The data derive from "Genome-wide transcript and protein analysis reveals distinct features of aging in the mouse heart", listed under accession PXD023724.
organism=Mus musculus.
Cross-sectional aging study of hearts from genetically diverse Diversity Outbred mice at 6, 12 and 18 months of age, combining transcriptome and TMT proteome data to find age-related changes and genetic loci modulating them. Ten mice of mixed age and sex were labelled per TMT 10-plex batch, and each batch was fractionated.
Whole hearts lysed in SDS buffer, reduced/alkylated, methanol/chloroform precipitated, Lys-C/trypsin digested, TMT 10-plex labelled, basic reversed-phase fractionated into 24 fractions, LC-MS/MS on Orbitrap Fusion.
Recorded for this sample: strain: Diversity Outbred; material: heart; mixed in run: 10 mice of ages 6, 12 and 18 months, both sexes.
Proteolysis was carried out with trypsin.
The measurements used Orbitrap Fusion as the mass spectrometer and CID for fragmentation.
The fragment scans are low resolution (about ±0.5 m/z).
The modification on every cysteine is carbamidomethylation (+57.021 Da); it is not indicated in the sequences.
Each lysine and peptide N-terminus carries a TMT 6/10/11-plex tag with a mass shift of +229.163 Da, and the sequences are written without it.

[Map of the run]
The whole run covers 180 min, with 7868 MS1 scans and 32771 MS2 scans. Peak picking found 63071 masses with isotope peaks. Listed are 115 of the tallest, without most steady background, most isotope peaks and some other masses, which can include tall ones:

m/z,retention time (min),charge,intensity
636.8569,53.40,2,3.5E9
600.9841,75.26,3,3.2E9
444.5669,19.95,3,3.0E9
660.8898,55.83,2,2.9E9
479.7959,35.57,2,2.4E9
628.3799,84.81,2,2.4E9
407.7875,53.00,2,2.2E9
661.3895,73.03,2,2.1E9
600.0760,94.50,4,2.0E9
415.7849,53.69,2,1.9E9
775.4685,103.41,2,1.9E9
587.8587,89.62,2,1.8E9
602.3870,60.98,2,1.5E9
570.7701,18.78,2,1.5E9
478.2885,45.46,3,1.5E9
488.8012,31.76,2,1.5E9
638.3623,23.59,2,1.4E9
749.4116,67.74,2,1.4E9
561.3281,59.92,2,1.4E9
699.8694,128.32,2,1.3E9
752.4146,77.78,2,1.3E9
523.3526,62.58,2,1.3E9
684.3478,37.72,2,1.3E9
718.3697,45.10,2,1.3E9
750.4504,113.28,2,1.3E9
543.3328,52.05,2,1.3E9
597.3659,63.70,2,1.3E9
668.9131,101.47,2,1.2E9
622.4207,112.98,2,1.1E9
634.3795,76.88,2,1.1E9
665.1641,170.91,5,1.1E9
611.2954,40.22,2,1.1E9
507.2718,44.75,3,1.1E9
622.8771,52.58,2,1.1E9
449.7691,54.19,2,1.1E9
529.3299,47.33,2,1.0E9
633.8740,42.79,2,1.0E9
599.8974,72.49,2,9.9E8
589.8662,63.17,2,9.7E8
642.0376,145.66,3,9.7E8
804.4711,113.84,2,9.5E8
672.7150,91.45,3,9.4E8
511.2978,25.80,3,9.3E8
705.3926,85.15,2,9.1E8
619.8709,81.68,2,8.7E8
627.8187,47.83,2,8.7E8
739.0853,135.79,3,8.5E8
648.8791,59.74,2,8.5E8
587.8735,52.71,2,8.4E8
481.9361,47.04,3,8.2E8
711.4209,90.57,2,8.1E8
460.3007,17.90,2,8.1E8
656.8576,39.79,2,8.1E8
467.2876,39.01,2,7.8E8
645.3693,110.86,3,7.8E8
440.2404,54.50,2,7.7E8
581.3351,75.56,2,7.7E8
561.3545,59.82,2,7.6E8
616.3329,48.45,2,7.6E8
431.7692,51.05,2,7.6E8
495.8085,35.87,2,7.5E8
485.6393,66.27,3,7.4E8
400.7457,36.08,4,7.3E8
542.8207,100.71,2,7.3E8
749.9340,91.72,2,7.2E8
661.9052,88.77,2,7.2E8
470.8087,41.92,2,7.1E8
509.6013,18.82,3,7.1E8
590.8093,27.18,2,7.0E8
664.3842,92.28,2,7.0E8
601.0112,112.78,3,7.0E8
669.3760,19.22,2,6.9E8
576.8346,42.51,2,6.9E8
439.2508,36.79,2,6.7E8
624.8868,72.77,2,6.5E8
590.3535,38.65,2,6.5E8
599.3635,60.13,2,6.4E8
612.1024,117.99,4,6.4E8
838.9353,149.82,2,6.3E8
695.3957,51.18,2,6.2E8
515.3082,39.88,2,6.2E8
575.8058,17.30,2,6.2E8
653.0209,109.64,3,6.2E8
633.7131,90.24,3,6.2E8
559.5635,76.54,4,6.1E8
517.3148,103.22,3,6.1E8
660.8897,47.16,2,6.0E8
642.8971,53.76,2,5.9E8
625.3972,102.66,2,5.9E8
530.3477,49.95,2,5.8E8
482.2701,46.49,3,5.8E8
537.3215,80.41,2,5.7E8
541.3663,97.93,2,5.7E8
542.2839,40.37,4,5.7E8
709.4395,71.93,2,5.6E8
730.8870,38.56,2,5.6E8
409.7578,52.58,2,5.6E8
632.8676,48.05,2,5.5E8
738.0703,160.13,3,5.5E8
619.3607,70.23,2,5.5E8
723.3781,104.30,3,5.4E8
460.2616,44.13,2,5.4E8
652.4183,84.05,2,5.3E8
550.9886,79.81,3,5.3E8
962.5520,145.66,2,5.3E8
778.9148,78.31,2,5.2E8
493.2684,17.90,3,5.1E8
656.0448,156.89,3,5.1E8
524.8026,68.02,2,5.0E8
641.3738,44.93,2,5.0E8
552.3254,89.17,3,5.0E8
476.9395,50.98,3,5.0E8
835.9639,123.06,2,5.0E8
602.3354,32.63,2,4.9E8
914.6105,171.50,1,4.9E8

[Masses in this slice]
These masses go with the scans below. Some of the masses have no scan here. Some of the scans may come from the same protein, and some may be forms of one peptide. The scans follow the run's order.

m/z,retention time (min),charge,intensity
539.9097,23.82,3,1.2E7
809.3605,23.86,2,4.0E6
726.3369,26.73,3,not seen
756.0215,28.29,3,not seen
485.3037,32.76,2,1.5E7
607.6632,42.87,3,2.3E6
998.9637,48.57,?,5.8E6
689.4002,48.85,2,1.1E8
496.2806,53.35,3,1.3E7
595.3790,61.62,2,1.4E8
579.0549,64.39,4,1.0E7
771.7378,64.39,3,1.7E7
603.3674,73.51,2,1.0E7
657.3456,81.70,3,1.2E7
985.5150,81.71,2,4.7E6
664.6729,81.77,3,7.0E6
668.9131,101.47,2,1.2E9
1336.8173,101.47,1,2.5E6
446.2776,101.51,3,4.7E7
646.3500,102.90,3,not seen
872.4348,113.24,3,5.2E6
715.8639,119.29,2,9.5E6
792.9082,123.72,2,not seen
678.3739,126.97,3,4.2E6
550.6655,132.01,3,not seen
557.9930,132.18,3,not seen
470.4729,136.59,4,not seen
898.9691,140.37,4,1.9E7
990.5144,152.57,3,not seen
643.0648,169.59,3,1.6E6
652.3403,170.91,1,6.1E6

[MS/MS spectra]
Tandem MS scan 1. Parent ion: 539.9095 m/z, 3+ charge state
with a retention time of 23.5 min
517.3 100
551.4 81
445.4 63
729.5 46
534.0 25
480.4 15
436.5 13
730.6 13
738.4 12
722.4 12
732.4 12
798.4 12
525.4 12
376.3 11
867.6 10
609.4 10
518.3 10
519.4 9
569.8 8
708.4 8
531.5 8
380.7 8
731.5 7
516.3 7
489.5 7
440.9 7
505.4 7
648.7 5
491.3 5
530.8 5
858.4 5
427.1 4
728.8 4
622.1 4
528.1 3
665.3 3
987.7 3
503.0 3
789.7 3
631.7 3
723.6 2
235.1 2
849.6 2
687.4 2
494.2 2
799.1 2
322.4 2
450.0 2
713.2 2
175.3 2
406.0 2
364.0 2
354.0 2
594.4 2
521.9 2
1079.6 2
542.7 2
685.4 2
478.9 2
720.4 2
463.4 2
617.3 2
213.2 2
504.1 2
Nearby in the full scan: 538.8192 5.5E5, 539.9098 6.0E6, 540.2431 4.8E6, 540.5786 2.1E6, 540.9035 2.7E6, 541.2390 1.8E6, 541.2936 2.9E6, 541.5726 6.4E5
Top candidate: TGEPDEEEGTFR with a sodium ion in place of a proton (+21.982 Da); the site is not settled
Conf.: fairly confident, 90%
Alternative assignments: -
Identified fragments: 175.3 is y1 | 322.4 is y2 | 380.7 is y6²⁺ | 436.5 is y7-H2O²⁺ | 445.4 is y7²⁺ | 480.4 is y4 | 489.5 is a3 | 503.0 is y8²⁺ | 517.3 is b3 | 518.3 is b3 M+1 | 534.0 is prec-H2O³⁺ | 551.4 is y9²⁺ | 569.8 is b8²⁺ | 722.4 is b11²⁺ | 729.5 is b5 | 730.6 is b5 M+1 | 858.4 is b6 | 987.7 is b7

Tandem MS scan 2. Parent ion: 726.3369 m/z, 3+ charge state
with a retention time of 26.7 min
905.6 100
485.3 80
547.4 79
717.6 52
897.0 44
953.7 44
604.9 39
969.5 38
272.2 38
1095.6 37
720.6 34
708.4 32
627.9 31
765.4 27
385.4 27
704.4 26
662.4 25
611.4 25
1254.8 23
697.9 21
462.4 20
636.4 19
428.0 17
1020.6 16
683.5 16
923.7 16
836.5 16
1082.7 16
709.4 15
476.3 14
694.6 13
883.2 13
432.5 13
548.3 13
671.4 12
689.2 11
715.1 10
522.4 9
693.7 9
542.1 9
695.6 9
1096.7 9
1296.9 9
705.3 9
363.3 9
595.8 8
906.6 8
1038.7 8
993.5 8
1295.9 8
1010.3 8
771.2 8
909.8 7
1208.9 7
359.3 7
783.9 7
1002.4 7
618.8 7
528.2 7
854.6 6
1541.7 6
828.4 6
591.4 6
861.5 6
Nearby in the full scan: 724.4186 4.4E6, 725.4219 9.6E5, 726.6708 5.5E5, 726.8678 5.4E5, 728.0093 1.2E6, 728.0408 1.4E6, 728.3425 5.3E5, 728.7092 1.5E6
Top candidate: EHDNEDLGDSAENHLPR
Conf.: confident, 99%
Alternative assignments: -
Identified fragments: 272.2 is y2 | 359.3 is b1 | 363.3 is b4²⁺ | 385.4 is y3 | 428.0 is b5²⁺ | 462.4 is y8²⁺ | 485.3 is b6²⁺ or y13³⁺ | 522.4 is y4 | 542.1 is b7²⁺ | 604.9 is y11²⁺ | 611.4 is b3 | 618.8 is b9-H2O²⁺ | 627.9 is b9²⁺ | 636.4 is y5 | 662.4 is y12²⁺ or b10-H2O²⁺ | 671.4 is b10²⁺ | 697.9 is b11-H2O²⁺ | 708.4 is b4-NH3 | 709.4 is b4-NH3 M+1 | 720.6 is prec-H2O³⁺ | 765.4 is y6 | 783.9 is y14²⁺ | 828.4 is b13²⁺ | 836.5 is y7 or b5-H2O | 854.6 is b5 | 897.0 is b14²⁺ | 953.7 is b15²⁺ | 969.5 is b6 | 1002.4 is b16²⁺ | 1020.6 is y9-H2O | 1038.7 is y9 | 1082.7 is b7 | 1095.6 is y10 | 1096.7 is y10 M+1 | 1208.9 is y11 | 1541.7 is b12

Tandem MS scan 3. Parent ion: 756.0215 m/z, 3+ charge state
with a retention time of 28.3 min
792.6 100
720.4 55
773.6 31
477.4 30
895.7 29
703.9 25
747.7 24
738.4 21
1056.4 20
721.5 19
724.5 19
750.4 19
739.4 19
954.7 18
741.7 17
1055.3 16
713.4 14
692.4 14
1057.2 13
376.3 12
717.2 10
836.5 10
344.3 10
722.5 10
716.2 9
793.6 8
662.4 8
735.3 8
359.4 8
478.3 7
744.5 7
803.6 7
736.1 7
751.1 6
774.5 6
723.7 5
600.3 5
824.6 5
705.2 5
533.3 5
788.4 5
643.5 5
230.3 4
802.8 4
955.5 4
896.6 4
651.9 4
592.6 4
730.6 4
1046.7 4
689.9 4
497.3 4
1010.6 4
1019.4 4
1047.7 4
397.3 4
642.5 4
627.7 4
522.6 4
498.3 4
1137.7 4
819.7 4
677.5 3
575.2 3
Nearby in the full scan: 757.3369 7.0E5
Top candidate: ESSESTNTTIEDEDTK with a sodium ion in place of a proton (+21.982 Da) (unlocalised)
Conf.: fairly confident, 90%
Alternative assignments: -
Identified fragments: 376.3 is y1 | 477.4 is y2 | 478.3 is y2 M+1 | 651.9 is y9²⁺ | 662.4 is b4 | 716.2 is b11²⁺ | 773.6 is b12²⁺ | 802.8 is y12²⁺ | 836.5 is y5 | 895.7 is b14²⁺ | 954.7 is y15²⁺

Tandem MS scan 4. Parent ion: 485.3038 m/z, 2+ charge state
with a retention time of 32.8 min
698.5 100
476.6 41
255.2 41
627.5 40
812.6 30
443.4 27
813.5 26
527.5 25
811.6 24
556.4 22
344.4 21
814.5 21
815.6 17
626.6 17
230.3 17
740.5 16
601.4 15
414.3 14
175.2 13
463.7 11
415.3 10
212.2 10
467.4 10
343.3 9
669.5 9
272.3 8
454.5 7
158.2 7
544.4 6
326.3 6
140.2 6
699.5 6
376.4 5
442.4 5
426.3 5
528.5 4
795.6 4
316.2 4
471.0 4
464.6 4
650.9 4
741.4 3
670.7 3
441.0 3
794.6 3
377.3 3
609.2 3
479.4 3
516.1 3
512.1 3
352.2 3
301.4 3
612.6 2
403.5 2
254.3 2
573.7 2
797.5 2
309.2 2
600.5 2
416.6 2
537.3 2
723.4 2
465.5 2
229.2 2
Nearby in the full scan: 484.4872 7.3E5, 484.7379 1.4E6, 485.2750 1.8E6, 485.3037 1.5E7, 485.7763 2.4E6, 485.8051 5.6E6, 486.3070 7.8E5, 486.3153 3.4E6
Top candidate: NVLAAPR
Conf.: confident, 99%
Alternative assignments: -
Identified fragments: 158.2 is y1-NH3 | 175.2 is y1 | 254.3 is y2-H2O | 272.3 is y2 | 326.3 is y3-NH3 | 343.3 is y3 | 344.4 is b1 | 414.3 is y4 | 426.3 is b2-NH3 | 443.4 is b2 | 476.6 is prec-H2O²⁺ | 527.5 is y5 | 556.4 is b3 | 626.6 is y6 | 627.5 is b4 | 698.5 is b5 | 699.5 is b5 M+1 | 795.6 is b6

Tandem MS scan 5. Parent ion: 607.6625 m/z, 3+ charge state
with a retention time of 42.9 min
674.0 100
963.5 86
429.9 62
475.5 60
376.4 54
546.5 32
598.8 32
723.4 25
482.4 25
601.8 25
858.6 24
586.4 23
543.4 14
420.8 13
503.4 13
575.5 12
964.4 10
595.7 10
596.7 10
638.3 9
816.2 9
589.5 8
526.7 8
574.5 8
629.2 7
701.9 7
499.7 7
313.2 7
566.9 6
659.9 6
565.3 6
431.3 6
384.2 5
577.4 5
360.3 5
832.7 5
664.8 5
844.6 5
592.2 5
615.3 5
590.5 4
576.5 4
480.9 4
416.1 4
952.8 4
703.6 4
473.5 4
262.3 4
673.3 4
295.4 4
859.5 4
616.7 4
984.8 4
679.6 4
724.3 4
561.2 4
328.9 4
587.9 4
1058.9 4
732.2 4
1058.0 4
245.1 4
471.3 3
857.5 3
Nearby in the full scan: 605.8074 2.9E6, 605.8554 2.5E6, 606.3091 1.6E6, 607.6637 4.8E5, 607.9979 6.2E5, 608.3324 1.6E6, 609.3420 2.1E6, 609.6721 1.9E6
Top candidate: QEESLM(+15.99)PSQAVK
Conf.: confident, 99%
Alternative assignments: -
Identified fragments: 376.4 is y1 | 420.8 is y6-H2O²⁺ | 429.9 is y6²⁺ | 475.5 is y2 | 482.4 is b6²⁺ | 503.4 is y7²⁺ | 546.5 is y3 | 601.8 is prec-H2O³⁺ | 638.3 is b9²⁺ | 674.0 is b10²⁺ | 723.4 is b11²⁺ or y11-H2O²⁺ | 858.6 is y6 | 859.5 is y6 M+1 | 963.5 is b6 | 964.4 is b6 M+1

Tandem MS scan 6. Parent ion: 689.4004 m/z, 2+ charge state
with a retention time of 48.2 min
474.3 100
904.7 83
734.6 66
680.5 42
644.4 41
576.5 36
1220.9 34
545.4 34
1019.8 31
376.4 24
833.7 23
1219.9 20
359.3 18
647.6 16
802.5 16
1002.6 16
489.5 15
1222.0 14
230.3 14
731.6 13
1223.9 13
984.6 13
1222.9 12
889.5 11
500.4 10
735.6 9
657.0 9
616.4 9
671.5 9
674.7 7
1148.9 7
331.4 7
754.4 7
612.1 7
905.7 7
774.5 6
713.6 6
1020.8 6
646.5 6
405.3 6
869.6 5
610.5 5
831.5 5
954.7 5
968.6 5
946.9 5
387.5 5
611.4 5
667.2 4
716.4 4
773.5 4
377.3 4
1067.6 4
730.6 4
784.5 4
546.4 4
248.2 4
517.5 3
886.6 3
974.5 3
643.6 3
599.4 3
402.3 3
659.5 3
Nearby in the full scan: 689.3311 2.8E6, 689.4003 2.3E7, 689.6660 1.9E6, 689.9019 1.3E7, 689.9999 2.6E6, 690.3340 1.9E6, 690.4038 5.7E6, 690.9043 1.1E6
Top candidate: EDAVSASLK
Conf.: confident, 99%
Alternative assignments: -
Identified fragments: 331.4 is a1 | 359.3 is b1 | 376.4 is y1 | 377.3 is y1 M+1 | 474.3 is b2 | 489.5 is y2 | 517.5 is a3 | 545.4 is b3 | 546.4 is b3 M+1 | 576.5 is y3 | 644.4 is b4 | 647.6 is y4 | 680.5 is prec-H2O²⁺ | 713.6 is b5-H2O | 731.6 is b5 | 734.6 is y5 | 735.6 is y5 M+1 | 774.5 is a6 | 784.5 is b6-H2O | 802.5 is b6 | 833.7 is y6 | 886.6 is y7-H2O | 889.5 is b7 | 904.7 is y7 | 905.7 is y7 M+1 | 984.6 is b8-H2O | 1002.6 is b8 | 1019.8 is y8 | 1020.8 is y8 M+1

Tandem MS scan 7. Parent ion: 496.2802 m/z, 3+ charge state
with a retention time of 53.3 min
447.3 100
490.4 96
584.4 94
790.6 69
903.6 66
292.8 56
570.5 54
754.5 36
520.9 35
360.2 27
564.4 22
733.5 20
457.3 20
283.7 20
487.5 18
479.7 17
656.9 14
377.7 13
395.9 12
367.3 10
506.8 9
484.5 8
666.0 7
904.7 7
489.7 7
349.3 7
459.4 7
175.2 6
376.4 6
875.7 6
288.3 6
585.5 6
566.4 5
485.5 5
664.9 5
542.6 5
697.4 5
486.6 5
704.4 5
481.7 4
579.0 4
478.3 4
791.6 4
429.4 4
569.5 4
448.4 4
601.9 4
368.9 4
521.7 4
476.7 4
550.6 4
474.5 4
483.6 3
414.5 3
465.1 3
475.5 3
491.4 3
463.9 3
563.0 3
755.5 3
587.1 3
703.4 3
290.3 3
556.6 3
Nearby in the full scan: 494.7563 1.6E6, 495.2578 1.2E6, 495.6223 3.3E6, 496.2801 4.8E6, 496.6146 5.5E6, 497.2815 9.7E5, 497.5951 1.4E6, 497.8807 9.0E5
Top candidate: LNLYGIHSGQR
Conf.: confident, 99%
Alternative assignments: -
Identified fragments: 175.2 is y1 | 283.7 is y5-H2O²⁺ | 292.8 is y5²⁺ | 349.3 is y6²⁺ | 360.2 is y3 | 367.3 is b4²⁺ | 377.7 is y7²⁺ | 395.9 is b5²⁺ | 447.3 is y4 | 448.4 is y4 M+1 | 457.3 is b2 | 459.4 is y8²⁺ | 490.4 is prec-H2O³⁺ | 506.8 is y9-H2O²⁺ | 520.9 is b7²⁺ | 566.4 is y5-H2O | 570.5 is b3 | 584.4 is y5 | 585.5 is y5 M+1 | 656.9 is b10²⁺ | 697.4 is y6 | 733.5 is b4 | 754.5 is y7 | 755.5 is y7 M+1 | 790.6 is b5 | 791.6 is b5 M+1 | 903.6 is b6 | 904.7 is b6 M+1

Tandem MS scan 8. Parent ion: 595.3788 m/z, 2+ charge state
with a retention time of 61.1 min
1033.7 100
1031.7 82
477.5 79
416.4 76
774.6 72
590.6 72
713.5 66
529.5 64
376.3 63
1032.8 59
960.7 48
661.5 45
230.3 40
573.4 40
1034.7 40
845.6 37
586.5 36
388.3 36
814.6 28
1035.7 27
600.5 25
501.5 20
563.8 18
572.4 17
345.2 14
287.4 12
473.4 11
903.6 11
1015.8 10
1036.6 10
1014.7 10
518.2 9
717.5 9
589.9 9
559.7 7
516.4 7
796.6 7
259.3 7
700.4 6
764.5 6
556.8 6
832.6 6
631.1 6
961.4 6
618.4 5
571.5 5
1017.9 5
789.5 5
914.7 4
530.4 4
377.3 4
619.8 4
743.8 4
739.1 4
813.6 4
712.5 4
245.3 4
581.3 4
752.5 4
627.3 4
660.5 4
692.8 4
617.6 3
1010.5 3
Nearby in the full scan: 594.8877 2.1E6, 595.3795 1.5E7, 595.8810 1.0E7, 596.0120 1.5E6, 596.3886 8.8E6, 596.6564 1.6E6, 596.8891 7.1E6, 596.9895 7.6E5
Top candidate: GELALTK
Conf.: confident, 98%
Alternative assignments: -
Identified fragments: 259.3 is a1 | 287.4 is b1 | 376.3 is y1 | 377.3 is y1 M+1 | 388.3 is a2 | 416.4 is b2 | 477.5 is y2 | 501.5 is a3 | 529.5 is b3 | 530.4 is b3 M+1 | 572.4 is y3-H2O or a4 | 586.5 is prec-H2O²⁺ | 590.6 is y3 | 600.5 is b4 | 661.5 is y4 | 713.5 is b5 | 774.6 is y5 | 796.6 is b6-H2O | 814.6 is b6 | 903.6 is y6

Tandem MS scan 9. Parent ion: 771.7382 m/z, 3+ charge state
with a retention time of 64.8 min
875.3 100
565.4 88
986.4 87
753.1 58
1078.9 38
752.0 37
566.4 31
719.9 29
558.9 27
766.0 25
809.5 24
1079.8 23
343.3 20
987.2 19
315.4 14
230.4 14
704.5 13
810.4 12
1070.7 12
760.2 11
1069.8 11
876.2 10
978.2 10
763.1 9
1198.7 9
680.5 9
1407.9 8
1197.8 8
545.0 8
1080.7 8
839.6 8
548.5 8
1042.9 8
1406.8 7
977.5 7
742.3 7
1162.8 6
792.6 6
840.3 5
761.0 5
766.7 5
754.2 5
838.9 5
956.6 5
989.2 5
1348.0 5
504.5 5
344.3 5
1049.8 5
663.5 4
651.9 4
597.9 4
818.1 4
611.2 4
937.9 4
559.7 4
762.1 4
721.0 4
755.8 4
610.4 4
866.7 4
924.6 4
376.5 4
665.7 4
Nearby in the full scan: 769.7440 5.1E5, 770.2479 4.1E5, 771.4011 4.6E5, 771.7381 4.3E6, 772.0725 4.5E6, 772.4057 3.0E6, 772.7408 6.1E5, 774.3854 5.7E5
Top candidate: LPAKPEVSSDEDVQYR with a sodium ion in place of a proton (+21.982 Da); the site is not settled
Conf.: fairly confident, 90%
Alternative assignments: -
Identified fragments: 315.4 is a1 | 343.3 is b1 | 558.9 is b6²⁺ | 565.4 is y4 | 566.4 is y4 M+1 | 680.5 is y5 | 753.1 is b10²⁺ | 766.0 is prec-H2O³⁺ | 809.5 is y6 | 810.4 is y6 M+1 | 875.3 is b12²⁺ | 986.4 is y15²⁺ | 1197.8 is b7-H2O or y10 | 1198.7 is b7-NH3

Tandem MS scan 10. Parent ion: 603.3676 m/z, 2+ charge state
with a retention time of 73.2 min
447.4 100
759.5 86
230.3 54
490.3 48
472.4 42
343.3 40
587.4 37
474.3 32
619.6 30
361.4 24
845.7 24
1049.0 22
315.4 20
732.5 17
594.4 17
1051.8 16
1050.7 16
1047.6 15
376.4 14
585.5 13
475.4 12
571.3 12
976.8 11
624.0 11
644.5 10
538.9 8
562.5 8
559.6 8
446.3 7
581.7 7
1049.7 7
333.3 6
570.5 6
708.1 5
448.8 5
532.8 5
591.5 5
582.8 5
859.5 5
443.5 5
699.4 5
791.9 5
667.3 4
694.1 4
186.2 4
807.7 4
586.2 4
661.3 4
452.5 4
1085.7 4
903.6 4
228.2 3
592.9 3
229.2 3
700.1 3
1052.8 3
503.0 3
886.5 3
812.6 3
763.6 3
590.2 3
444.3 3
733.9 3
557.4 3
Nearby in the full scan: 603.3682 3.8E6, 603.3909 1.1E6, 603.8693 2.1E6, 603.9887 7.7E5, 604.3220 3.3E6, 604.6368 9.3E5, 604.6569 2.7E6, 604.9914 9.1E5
Top candidate: MLLGDAK
Conf.: confident, 99%
Alternative assignments: -
Identified fragments: 333.3 is a1 | 361.4 is b1 | 376.4 is y1 | 446.3 is a2 | 447.4 is y2 | 474.3 is b2 | 475.4 is b2 M+1 | 559.6 is a3 | 562.5 is y3 | 587.4 is b3 | 594.4 is prec-H2O²⁺ | 619.6 is y4 | 644.5 is b4 | 732.5 is y5 | 759.5 is b5 | 812.6 is b6-H2O | 845.7 is y6

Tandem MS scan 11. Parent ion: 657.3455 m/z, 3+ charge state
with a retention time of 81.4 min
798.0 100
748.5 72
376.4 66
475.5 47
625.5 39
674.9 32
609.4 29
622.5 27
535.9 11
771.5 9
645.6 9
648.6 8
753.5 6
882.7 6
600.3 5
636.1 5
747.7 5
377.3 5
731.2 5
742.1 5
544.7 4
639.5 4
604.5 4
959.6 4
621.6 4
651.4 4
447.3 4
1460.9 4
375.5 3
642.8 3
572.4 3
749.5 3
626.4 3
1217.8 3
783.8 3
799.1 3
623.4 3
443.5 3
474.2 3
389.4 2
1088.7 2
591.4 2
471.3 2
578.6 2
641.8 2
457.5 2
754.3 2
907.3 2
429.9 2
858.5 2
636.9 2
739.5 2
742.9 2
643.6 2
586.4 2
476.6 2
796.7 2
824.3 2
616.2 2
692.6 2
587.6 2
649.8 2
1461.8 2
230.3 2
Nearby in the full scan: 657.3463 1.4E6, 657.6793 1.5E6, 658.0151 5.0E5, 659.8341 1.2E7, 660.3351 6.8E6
Top candidate: NVEAQSTEEMFVK
Conf.: confident, 99%
Alternative assignments: -
Identified fragments: 376.4 is y1 | 377.3 is y1 M+1 | 443.5 is b2 | 457.5 is y2-H2O | 471.3 is b7-H2O²⁺ | 475.5 is y2 | 476.6 is y2 M+1 | 535.9 is b8-H2O²⁺ | 572.4 is b3 | 591.4 is y8-H2O²⁺ | 604.5 is y3-H2O | 609.4 is b9²⁺ | 622.5 is y3 | 623.4 is y3 M+1 | 625.5 is b4-H2O | 674.9 is b10²⁺ | 748.5 is b11²⁺ | 771.5 is b5 | 798.0 is b12²⁺ | 858.5 is b6 | 882.7 is y5 | 959.6 is b7 | 1088.7 is b8 | 1217.8 is b9

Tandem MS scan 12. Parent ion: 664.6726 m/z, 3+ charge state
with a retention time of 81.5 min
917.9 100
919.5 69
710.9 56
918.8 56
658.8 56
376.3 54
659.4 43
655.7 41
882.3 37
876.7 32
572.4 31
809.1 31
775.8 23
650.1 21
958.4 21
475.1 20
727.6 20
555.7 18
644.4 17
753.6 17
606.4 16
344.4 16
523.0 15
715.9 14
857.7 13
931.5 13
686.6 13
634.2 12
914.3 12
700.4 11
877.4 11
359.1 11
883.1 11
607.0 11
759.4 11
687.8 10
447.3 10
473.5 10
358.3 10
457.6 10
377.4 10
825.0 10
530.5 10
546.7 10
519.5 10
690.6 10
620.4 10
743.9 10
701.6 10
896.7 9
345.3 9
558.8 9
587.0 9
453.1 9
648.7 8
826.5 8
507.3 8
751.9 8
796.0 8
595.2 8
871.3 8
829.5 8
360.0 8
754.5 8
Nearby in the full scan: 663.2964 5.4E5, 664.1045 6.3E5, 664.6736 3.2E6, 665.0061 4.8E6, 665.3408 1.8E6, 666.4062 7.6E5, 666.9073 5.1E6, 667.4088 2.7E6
Against scan 11, the neutral mass is about 21.98 Da heavier. Shared peaks include scan 11's b3, y1 and y5. Shifted by that mass, divided by the ion's charge: scan 11's b9²⁺ to 620.4, b11²⁺ to 759.4, b12²⁺ to 809.1.
Top candidate: NVEAQSTEEMFVK with a sodium ion in place of a proton (+21.982 Da) (unlocalised)
Conf.: fairly confident, 90%
Alternative assignments: -
Identified fragments: 344.4 is b1 | 358.3 is y1-H2O | 376.3 is y1 | 377.4 is y1 M+1 | 555.7 is b8²⁺ | 572.4 is b3 | 620.4 is b9²⁺ | 658.8 is prec-H2O³⁺ | 710.9 is y10²⁺ | 753.6 is y4 | 759.4 is b11²⁺ | 775.8 is y11²⁺ | 809.1 is b12²⁺ | 825.0 is y12²⁺ | 882.3 is y5

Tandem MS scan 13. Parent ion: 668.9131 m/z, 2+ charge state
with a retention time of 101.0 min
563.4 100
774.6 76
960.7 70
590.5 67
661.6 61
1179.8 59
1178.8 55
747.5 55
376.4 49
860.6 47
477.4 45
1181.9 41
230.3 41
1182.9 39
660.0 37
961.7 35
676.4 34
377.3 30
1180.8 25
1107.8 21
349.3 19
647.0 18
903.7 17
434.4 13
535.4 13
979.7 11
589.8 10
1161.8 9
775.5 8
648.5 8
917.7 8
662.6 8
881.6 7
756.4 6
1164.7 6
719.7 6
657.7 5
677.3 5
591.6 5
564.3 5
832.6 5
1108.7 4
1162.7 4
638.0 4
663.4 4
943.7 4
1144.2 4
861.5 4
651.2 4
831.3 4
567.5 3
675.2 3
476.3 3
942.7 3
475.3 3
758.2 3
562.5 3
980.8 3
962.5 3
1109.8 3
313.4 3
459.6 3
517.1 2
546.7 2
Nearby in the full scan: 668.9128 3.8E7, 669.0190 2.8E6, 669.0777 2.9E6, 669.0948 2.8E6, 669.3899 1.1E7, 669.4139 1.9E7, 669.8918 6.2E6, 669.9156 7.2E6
Relative to scan 8, the neutral mass is about 147.07 Da heavier. The peaks in common include scan 8's y1, y2, y3, y4, y5 and y6. Moved by the same mass: that scan's b1 to 434.4 (b2 here), b2 to 563.4 (b3 here), b3 to 676.4 (b4 here), b4 to 747.5 (b5 here), b5 to 860.6 (b6 here).
Top candidate: FGELALTK
Conf.: confident, 99%
Alternative assignments: -
Identified fragments: 349.3 is a1 | 376.4 is y1 | 434.4 is b2 | 477.4 is y2 | 535.4 is a3 | 563.4 is b3 | 564.3 is b3 M+1 | 590.5 is y3 | 591.6 is y3 M+1 | 648.5 is a4 | 660.0 is prec-H2O²⁺ | 661.6 is y4 | 662.6 is y4 M+1 | 676.4 is b4 | 677.3 is b4 M+1 | 747.5 is b5 | 774.6 is y5 | 775.5 is y5 M+1 | 832.6 is a6 | 860.6 is b6 | 861.5 is b6 M+1 | 903.7 is y6 | 942.7 is y7-H2O | 960.7 is y7

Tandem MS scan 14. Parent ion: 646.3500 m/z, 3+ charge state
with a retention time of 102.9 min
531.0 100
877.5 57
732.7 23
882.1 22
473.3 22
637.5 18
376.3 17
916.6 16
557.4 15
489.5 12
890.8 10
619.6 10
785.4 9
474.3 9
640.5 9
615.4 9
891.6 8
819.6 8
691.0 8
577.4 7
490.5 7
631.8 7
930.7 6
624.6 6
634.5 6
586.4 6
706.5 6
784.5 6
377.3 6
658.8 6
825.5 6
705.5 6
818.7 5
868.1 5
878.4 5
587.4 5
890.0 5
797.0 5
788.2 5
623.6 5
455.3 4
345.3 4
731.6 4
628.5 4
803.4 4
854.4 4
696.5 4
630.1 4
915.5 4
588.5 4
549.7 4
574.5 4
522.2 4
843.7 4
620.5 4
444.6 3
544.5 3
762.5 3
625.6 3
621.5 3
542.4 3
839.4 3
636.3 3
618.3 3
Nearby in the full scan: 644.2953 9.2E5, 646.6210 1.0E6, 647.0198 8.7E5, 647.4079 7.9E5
Top candidate: DQAAFDLSFRPTALR
Conf.: confident, 99%
Alternative assignments: -
Identified fragments: 345.3 is b1 | 473.3 is b2 | 531.0 is y9²⁺ | 557.4 is y5 | 615.4 is b4 | 640.5 is prec-H2O³⁺ | 762.5 is b5 | 877.5 is b6 | 878.4 is b6 M+1 | 882.1 is b14²⁺

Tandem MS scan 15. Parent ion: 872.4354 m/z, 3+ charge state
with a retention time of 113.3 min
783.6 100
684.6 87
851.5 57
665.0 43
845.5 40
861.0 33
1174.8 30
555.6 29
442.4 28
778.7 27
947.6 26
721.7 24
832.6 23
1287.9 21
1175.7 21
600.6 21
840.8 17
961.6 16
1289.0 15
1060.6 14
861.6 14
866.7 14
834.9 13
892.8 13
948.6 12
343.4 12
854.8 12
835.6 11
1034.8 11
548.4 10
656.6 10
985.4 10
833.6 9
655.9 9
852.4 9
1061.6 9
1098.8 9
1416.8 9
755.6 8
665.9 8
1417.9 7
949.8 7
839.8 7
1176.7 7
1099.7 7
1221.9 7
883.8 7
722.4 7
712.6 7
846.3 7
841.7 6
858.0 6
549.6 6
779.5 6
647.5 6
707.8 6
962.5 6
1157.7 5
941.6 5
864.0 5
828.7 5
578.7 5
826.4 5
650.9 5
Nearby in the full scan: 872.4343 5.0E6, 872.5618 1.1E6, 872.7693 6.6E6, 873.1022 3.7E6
Top candidate: PM(+15.99)EISGTHTEINLDNAVEMIR
Conf.: fairly confident, 95%
Alternative assignments: P(+15.99)MEISGTHTEINLDNAVEMIR, doubtful, 5%
These differ only in where the modification sits.
Identified fragments, assuming the first: 548.4 is y4 | 600.6 is b9²⁺ | 647.5 is y5 | 655.9 is b10-H2O²⁺ | 665.0 is b10²⁺ | 712.6 is b11-H2O²⁺ | 721.7 is b11²⁺ | 778.7 is b12²⁺ | 832.6 is y7 | 833.6 is y7 M+1 | 834.9 is b13²⁺ | 866.7 is prec-H2O³⁺ | 892.8 is b14²⁺ | 947.6 is y8 | 948.6 is y8 M+1 | 961.6 is b7 | 962.5 is b7 M+1 | 985.4 is b16²⁺ | 1034.8 is b17²⁺ | 1060.6 is y9 | 1061.6 is y9 M+1 | 1157.7 is y10-NH3 | 1174.8 is y10 | 1175.7 is y10 M+1 | 1287.9 is y11 | 1289.0 is y11 M+1 | 1416.8 is y12 | 1417.9 is y12 M+1

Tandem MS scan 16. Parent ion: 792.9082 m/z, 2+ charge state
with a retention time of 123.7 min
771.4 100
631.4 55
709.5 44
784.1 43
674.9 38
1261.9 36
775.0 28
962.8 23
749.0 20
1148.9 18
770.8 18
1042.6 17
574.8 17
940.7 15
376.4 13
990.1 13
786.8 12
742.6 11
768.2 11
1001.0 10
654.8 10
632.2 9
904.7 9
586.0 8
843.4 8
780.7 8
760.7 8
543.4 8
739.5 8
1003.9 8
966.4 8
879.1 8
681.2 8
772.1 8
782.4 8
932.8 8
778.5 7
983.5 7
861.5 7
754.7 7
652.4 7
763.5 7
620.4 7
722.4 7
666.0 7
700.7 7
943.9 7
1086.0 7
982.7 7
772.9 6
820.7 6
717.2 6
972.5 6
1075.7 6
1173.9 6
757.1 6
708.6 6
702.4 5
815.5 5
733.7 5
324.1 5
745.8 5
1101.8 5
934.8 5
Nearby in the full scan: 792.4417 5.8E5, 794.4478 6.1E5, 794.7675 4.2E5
Top candidate: VTIAQGYDALSSM
Conf.: confident, 99%
Alternative assignments: -
Identified fragments: 324.1 is y3 | 543.4 is b3 | 742.6 is b5 | 784.1 is prec-H2O²⁺ | 843.4 is y8 | 934.8 is a7 | 962.8 is b7 | 1042.6 is y10 | 1148.9 is b9 | 1261.9 is b10

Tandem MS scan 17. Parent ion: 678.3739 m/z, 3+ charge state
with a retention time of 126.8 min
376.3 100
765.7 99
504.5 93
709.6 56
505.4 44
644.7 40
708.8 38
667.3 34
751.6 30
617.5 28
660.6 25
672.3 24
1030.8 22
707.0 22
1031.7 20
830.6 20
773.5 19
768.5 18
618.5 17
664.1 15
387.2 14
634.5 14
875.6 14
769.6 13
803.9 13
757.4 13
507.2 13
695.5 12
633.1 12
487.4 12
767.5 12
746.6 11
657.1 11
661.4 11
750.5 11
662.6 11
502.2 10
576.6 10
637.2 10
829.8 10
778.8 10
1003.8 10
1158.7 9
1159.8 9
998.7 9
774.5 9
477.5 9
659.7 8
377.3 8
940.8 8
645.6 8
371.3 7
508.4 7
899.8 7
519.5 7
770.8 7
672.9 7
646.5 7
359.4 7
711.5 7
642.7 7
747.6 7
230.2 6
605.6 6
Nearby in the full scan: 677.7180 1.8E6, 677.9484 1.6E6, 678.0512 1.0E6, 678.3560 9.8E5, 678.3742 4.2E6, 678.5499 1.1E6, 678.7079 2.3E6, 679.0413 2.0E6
Top candidate: EN(+0.98)SVLGSIQEELQK
Conf.: fairly confident, 95%
Alternative assignments: -
Identified fragments: 376.3 is y1 | 377.3 is y1 M+1 | 487.4 is y2-NH3 | 504.5 is y2 | 617.5 is y3 | 644.7 is b10²⁺ | 708.8 is b11²⁺ | 746.6 is y4 | 747.6 is y4 M+1 | 765.7 is b12²⁺ | 773.5 is b5 | 774.5 is b5 M+1 | 830.6 is b6 | 875.6 is y5 | 1003.8 is y6 | 1030.8 is b8 | 1158.7 is b9

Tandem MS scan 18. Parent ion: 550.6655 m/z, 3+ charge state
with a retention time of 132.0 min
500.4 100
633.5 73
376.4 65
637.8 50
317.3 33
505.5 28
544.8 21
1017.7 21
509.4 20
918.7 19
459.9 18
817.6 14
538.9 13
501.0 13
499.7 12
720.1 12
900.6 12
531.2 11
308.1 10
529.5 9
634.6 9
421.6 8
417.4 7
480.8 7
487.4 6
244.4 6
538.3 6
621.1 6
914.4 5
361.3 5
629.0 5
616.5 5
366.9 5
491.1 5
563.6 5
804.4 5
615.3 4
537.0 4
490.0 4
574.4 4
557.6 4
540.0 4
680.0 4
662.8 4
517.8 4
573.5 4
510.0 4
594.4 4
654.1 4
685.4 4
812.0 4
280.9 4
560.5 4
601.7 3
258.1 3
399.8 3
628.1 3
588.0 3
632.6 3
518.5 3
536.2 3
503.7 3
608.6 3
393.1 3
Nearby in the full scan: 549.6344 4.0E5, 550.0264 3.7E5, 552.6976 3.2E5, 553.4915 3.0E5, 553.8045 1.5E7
Top candidate: FIVDLTVQEK
Conf.: confident, 99%
Alternative assignments: -
Identified fragments: 317.3 is y3²⁺ | 366.9 is y4²⁺ | 376.4 is y1 | 417.4 is y5²⁺ | 459.9 is b6²⁺ | 487.4 is y2-H2O | 500.4 is b7-H2O²⁺ | 505.5 is y2 | 509.4 is b7²⁺ | 531.2 is y7²⁺ | 544.8 is prec-H2O³⁺ | 573.5 is b8²⁺ | 633.5 is y3 | 634.6 is y3 M+1 | 637.8 is y9²⁺ or b9²⁺ | 817.6 is b5 | 900.6 is b6-H2O | 918.7 is b6 | 1017.7 is b7

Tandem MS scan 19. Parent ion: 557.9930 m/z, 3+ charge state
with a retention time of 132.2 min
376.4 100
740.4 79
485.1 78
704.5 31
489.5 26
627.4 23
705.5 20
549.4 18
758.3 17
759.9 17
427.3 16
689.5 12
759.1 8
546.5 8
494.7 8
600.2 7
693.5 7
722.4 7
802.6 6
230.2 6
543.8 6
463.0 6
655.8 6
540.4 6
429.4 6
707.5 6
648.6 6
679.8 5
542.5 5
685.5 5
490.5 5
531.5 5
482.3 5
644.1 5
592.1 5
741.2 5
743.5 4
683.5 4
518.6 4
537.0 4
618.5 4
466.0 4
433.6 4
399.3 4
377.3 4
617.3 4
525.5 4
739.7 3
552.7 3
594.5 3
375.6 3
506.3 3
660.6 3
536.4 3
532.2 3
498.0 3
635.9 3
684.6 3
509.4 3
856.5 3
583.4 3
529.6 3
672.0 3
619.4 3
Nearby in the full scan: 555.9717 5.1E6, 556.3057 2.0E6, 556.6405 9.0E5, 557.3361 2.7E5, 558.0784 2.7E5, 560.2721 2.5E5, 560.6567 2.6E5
Top candidate: FIVDLTVQEK and a sodium ion in place of a proton (+21.982 Da), position not fixed by the fragments
Conf.: tentative, 45%
Alternative assignments: -
Identified fragments: 376.4 is y1 | 485.1 is y6²⁺ | 704.5 is b4

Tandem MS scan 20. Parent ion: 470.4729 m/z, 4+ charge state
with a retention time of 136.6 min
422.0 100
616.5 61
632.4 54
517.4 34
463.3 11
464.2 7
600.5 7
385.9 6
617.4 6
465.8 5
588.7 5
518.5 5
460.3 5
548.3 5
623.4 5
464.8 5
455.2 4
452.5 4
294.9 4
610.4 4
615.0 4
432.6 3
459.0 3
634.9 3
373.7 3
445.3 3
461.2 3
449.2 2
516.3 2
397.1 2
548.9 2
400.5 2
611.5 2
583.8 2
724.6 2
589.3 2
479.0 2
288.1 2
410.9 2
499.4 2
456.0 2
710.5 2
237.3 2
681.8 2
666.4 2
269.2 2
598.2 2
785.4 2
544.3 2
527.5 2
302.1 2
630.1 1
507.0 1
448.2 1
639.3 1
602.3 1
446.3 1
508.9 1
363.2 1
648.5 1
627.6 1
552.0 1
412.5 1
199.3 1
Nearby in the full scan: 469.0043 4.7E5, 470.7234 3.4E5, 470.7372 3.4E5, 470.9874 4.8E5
Top candidate: MVGVPAAFDMM(+15.99)LTGR with a calcium ion in place of two protons (+37.947 Da); the site is not settled
Conf.: tentative, 55%
Alternative assignments: MVGVPAAFDM(+15.99)MLTGR and a calcium ion in place of two protons (+37.947 Da), position not fixed by the fragments, doubtful, 30%
These differ only in where the modification sits.
Identified fragments, assuming the first: 460.3 is b2 | 517.4 is b3 | 518.5 is b3 M+1 | 548.3 is y9²⁺ | 583.8 is y10²⁺ | 616.5 is b4 | 617.4 is b4 M+1 | 632.4 is y11²⁺

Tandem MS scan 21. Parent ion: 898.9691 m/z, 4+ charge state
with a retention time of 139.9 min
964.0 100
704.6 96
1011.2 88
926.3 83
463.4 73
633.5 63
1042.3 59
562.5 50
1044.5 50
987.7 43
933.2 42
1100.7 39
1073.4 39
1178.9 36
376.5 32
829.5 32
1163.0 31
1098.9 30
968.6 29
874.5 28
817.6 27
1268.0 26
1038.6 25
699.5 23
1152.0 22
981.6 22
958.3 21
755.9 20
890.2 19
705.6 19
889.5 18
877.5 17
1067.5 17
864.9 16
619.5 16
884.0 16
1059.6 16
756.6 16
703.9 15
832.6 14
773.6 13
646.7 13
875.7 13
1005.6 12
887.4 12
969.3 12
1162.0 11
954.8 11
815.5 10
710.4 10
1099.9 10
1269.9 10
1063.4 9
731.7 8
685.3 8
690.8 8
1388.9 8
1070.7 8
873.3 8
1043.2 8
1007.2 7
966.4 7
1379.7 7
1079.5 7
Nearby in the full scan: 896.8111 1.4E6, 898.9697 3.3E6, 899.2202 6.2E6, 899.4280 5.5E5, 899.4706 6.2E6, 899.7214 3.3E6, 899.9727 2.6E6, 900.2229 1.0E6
Top candidate: unidentified

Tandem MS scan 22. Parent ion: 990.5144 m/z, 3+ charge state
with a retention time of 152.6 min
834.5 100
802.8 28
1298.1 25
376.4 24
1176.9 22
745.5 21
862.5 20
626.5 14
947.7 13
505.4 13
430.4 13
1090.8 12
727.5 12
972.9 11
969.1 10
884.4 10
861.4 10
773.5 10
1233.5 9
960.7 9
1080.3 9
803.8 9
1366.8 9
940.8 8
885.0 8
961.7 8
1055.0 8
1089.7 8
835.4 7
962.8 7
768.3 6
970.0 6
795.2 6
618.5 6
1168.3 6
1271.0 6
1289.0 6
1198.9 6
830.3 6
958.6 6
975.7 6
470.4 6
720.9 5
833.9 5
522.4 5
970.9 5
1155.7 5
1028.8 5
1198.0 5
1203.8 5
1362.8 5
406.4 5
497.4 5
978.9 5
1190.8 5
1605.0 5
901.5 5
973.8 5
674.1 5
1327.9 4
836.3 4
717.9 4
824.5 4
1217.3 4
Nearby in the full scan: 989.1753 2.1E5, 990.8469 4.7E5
Top candidate: SIPTVNEN(+0.98)LENYYLEVNELEK
Conf.: doubtful, 30%
Alternative assignments: SIPTVNENLENYYLEVN(+0.98)ELEK, doubtful, 30%; SIPTVN(+0.98)ENLENYYLEVNELEK, doubtful, 15%; SIPTVNENLEN(+0.98)YYLEVNELEK, doubtful, 10%
These differ only in where the modification sits.
Identified fragments, assuming the first: 376.4 is y1 | 430.4 is b2 | 505.4 is y2 | 618.5 is y3 | 727.5 is b5 | 802.8 is b12²⁺ | 824.5 is b6-NH3 | 884.4 is b13²⁺ | 940.8 is b14²⁺ | 960.7 is y6 | 1055.0 is b16²⁺ | 1089.7 is y7 | 1176.9 is b18²⁺ | 1233.5 is b19²⁺ | 1271.0 is y19²⁺ | 1298.1 is b20²⁺ | 1605.0 is b12

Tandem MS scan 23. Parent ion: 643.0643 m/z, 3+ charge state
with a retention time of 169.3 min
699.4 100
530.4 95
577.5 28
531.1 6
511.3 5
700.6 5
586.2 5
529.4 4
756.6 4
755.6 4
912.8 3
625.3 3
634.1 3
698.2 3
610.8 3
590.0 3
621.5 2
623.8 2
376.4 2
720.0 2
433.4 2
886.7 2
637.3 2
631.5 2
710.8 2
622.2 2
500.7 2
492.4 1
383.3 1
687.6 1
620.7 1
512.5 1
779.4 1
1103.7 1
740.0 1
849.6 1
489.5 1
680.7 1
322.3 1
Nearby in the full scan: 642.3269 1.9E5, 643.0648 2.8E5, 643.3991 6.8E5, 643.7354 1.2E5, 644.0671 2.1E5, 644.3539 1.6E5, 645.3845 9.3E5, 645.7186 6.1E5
Top candidate: EVDILISTALIPGK
Conf.: fairly confident, 95%
Alternative assignments: -
Identified fragments: 376.4 is y1 | 530.4 is y3 | 577.5 is b9-H2O²⁺ | 621.5 is y10²⁺ | 634.1 is b10-H2O²⁺ | 699.4 is b11²⁺ | 756.6 is y5 | 912.8 is b6

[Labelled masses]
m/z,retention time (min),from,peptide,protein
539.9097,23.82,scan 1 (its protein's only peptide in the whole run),"TGEPDEEEGTFR and a sodium ion in place of a proton (+21.982 Da), position not fixed by the fragments",Fxyd1 (rests on one peptide)
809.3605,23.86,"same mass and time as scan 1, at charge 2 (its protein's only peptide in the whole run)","TGEPDEEEGTFR plus a sodium ion in place of a proton (+21.982 Da), site not determined",Fxyd1 (rests on one peptide)
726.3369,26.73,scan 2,EHDNEDLGDSAENHLPR,Hrc
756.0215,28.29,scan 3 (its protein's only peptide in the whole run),"ESSESTNTTIEDEDTK, carrying a sodium ion in place of a proton (+21.982 Da) at an undetermined site",Camk2a (rests on one peptide)
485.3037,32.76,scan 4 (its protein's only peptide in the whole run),NVLAAPR,Polr2m (rests on one peptide)
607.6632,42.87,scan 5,QEESLM(+15.99)PSQAVK,Ehd1
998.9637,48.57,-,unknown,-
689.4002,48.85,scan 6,EDAVSASLK,Lum
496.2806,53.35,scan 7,LNLYGIHSGQR,Tnxb
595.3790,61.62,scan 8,GELALTK,Hadha (or a close relative)
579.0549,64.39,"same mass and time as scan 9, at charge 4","LPAKPEVSSDEDVQYR plus a sodium ion in place of a proton (+21.982 Da), site not determined",Hadha
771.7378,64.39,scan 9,LPAKPEVSSDEDVQYR with a sodium ion in place of a proton (+21.982 Da); the site is not settled,Hadha
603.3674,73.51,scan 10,MLLGDAK,Nnt
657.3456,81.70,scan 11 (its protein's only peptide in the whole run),NVEAQSTEEMFVK,Cd47 (rests on one peptide)
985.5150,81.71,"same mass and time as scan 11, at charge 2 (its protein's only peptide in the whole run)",NVEAQSTEEMFVK,Cd47 (rests on one peptide)
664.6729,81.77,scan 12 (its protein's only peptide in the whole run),"NVEAQSTEEMFVK, carrying a sodium ion in place of a proton (+21.982 Da) at an undetermined site",Cd47 (rests on one peptide)
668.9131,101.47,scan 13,FGELALTK,Hadha
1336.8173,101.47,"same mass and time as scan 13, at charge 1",FGELALTK,Hadha
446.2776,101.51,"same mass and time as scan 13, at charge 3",FGELALTK,Hadha
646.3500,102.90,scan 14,DQAAFDLSFRPTALR,Adprhl1
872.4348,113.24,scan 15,PM(+15.99)EISGTHTEINLDNAVEMIR (site uncertain),Nnt
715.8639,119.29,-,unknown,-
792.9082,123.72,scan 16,VTIAQGYDALSSM,Nnt
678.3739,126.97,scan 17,EN(+0.98)SVLGSIQEELQK,Adprhl1
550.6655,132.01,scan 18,FIVDLTVQEK,Eef1e1
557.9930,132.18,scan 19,FIVDLTVQEK with a sodium ion in place of a proton (+21.982 Da); the site is not settled (only a guess),"Eef1e1, if the peptide is right"
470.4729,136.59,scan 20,MVGVPAAFDMM(+15.99)LTGR with a calcium ion in place of two protons (+37.947 Da) (unlocalised) (site uncertain),Hadha
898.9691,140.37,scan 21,unknown,-
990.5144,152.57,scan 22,SIPTVNEN(+0.98)LENYYLEVNELEK (site uncertain),Lum
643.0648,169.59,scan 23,EVDILISTALIPGK,Nnt
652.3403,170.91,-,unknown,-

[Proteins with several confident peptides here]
- Scans 6 and 22: 2 peptides of Lumican (Lum, P51885). These scans cover residues 173-181 and 268-288 of its 338 residues.
- Scans 8, 9, 13 and 20: 4 peptides of Trifunctional enzyme subunit alpha, mitochondrial (Hadha, Q8BMS1). These scans cover residues 191-205, 327-334 and 661-676 of its 763 residues. 1 of the peptides could also come from a close relative.
- Scans 10, 15, 16 and 23: 4 peptides of NAD(P) transhydrogenase, mitochondrial (Nnt, Q61941). These scans cover residues 183-195, 310-323, 902-922 and 1064-1070 of its 1086 residues.
- Scans 14 and 17: 2 peptides of ADP-ribosylhydrolase like 1 (Adprhl1, A0A0N4SVK8). These scans cover residues 25-38 and 1674-1688 of its 1697 residues.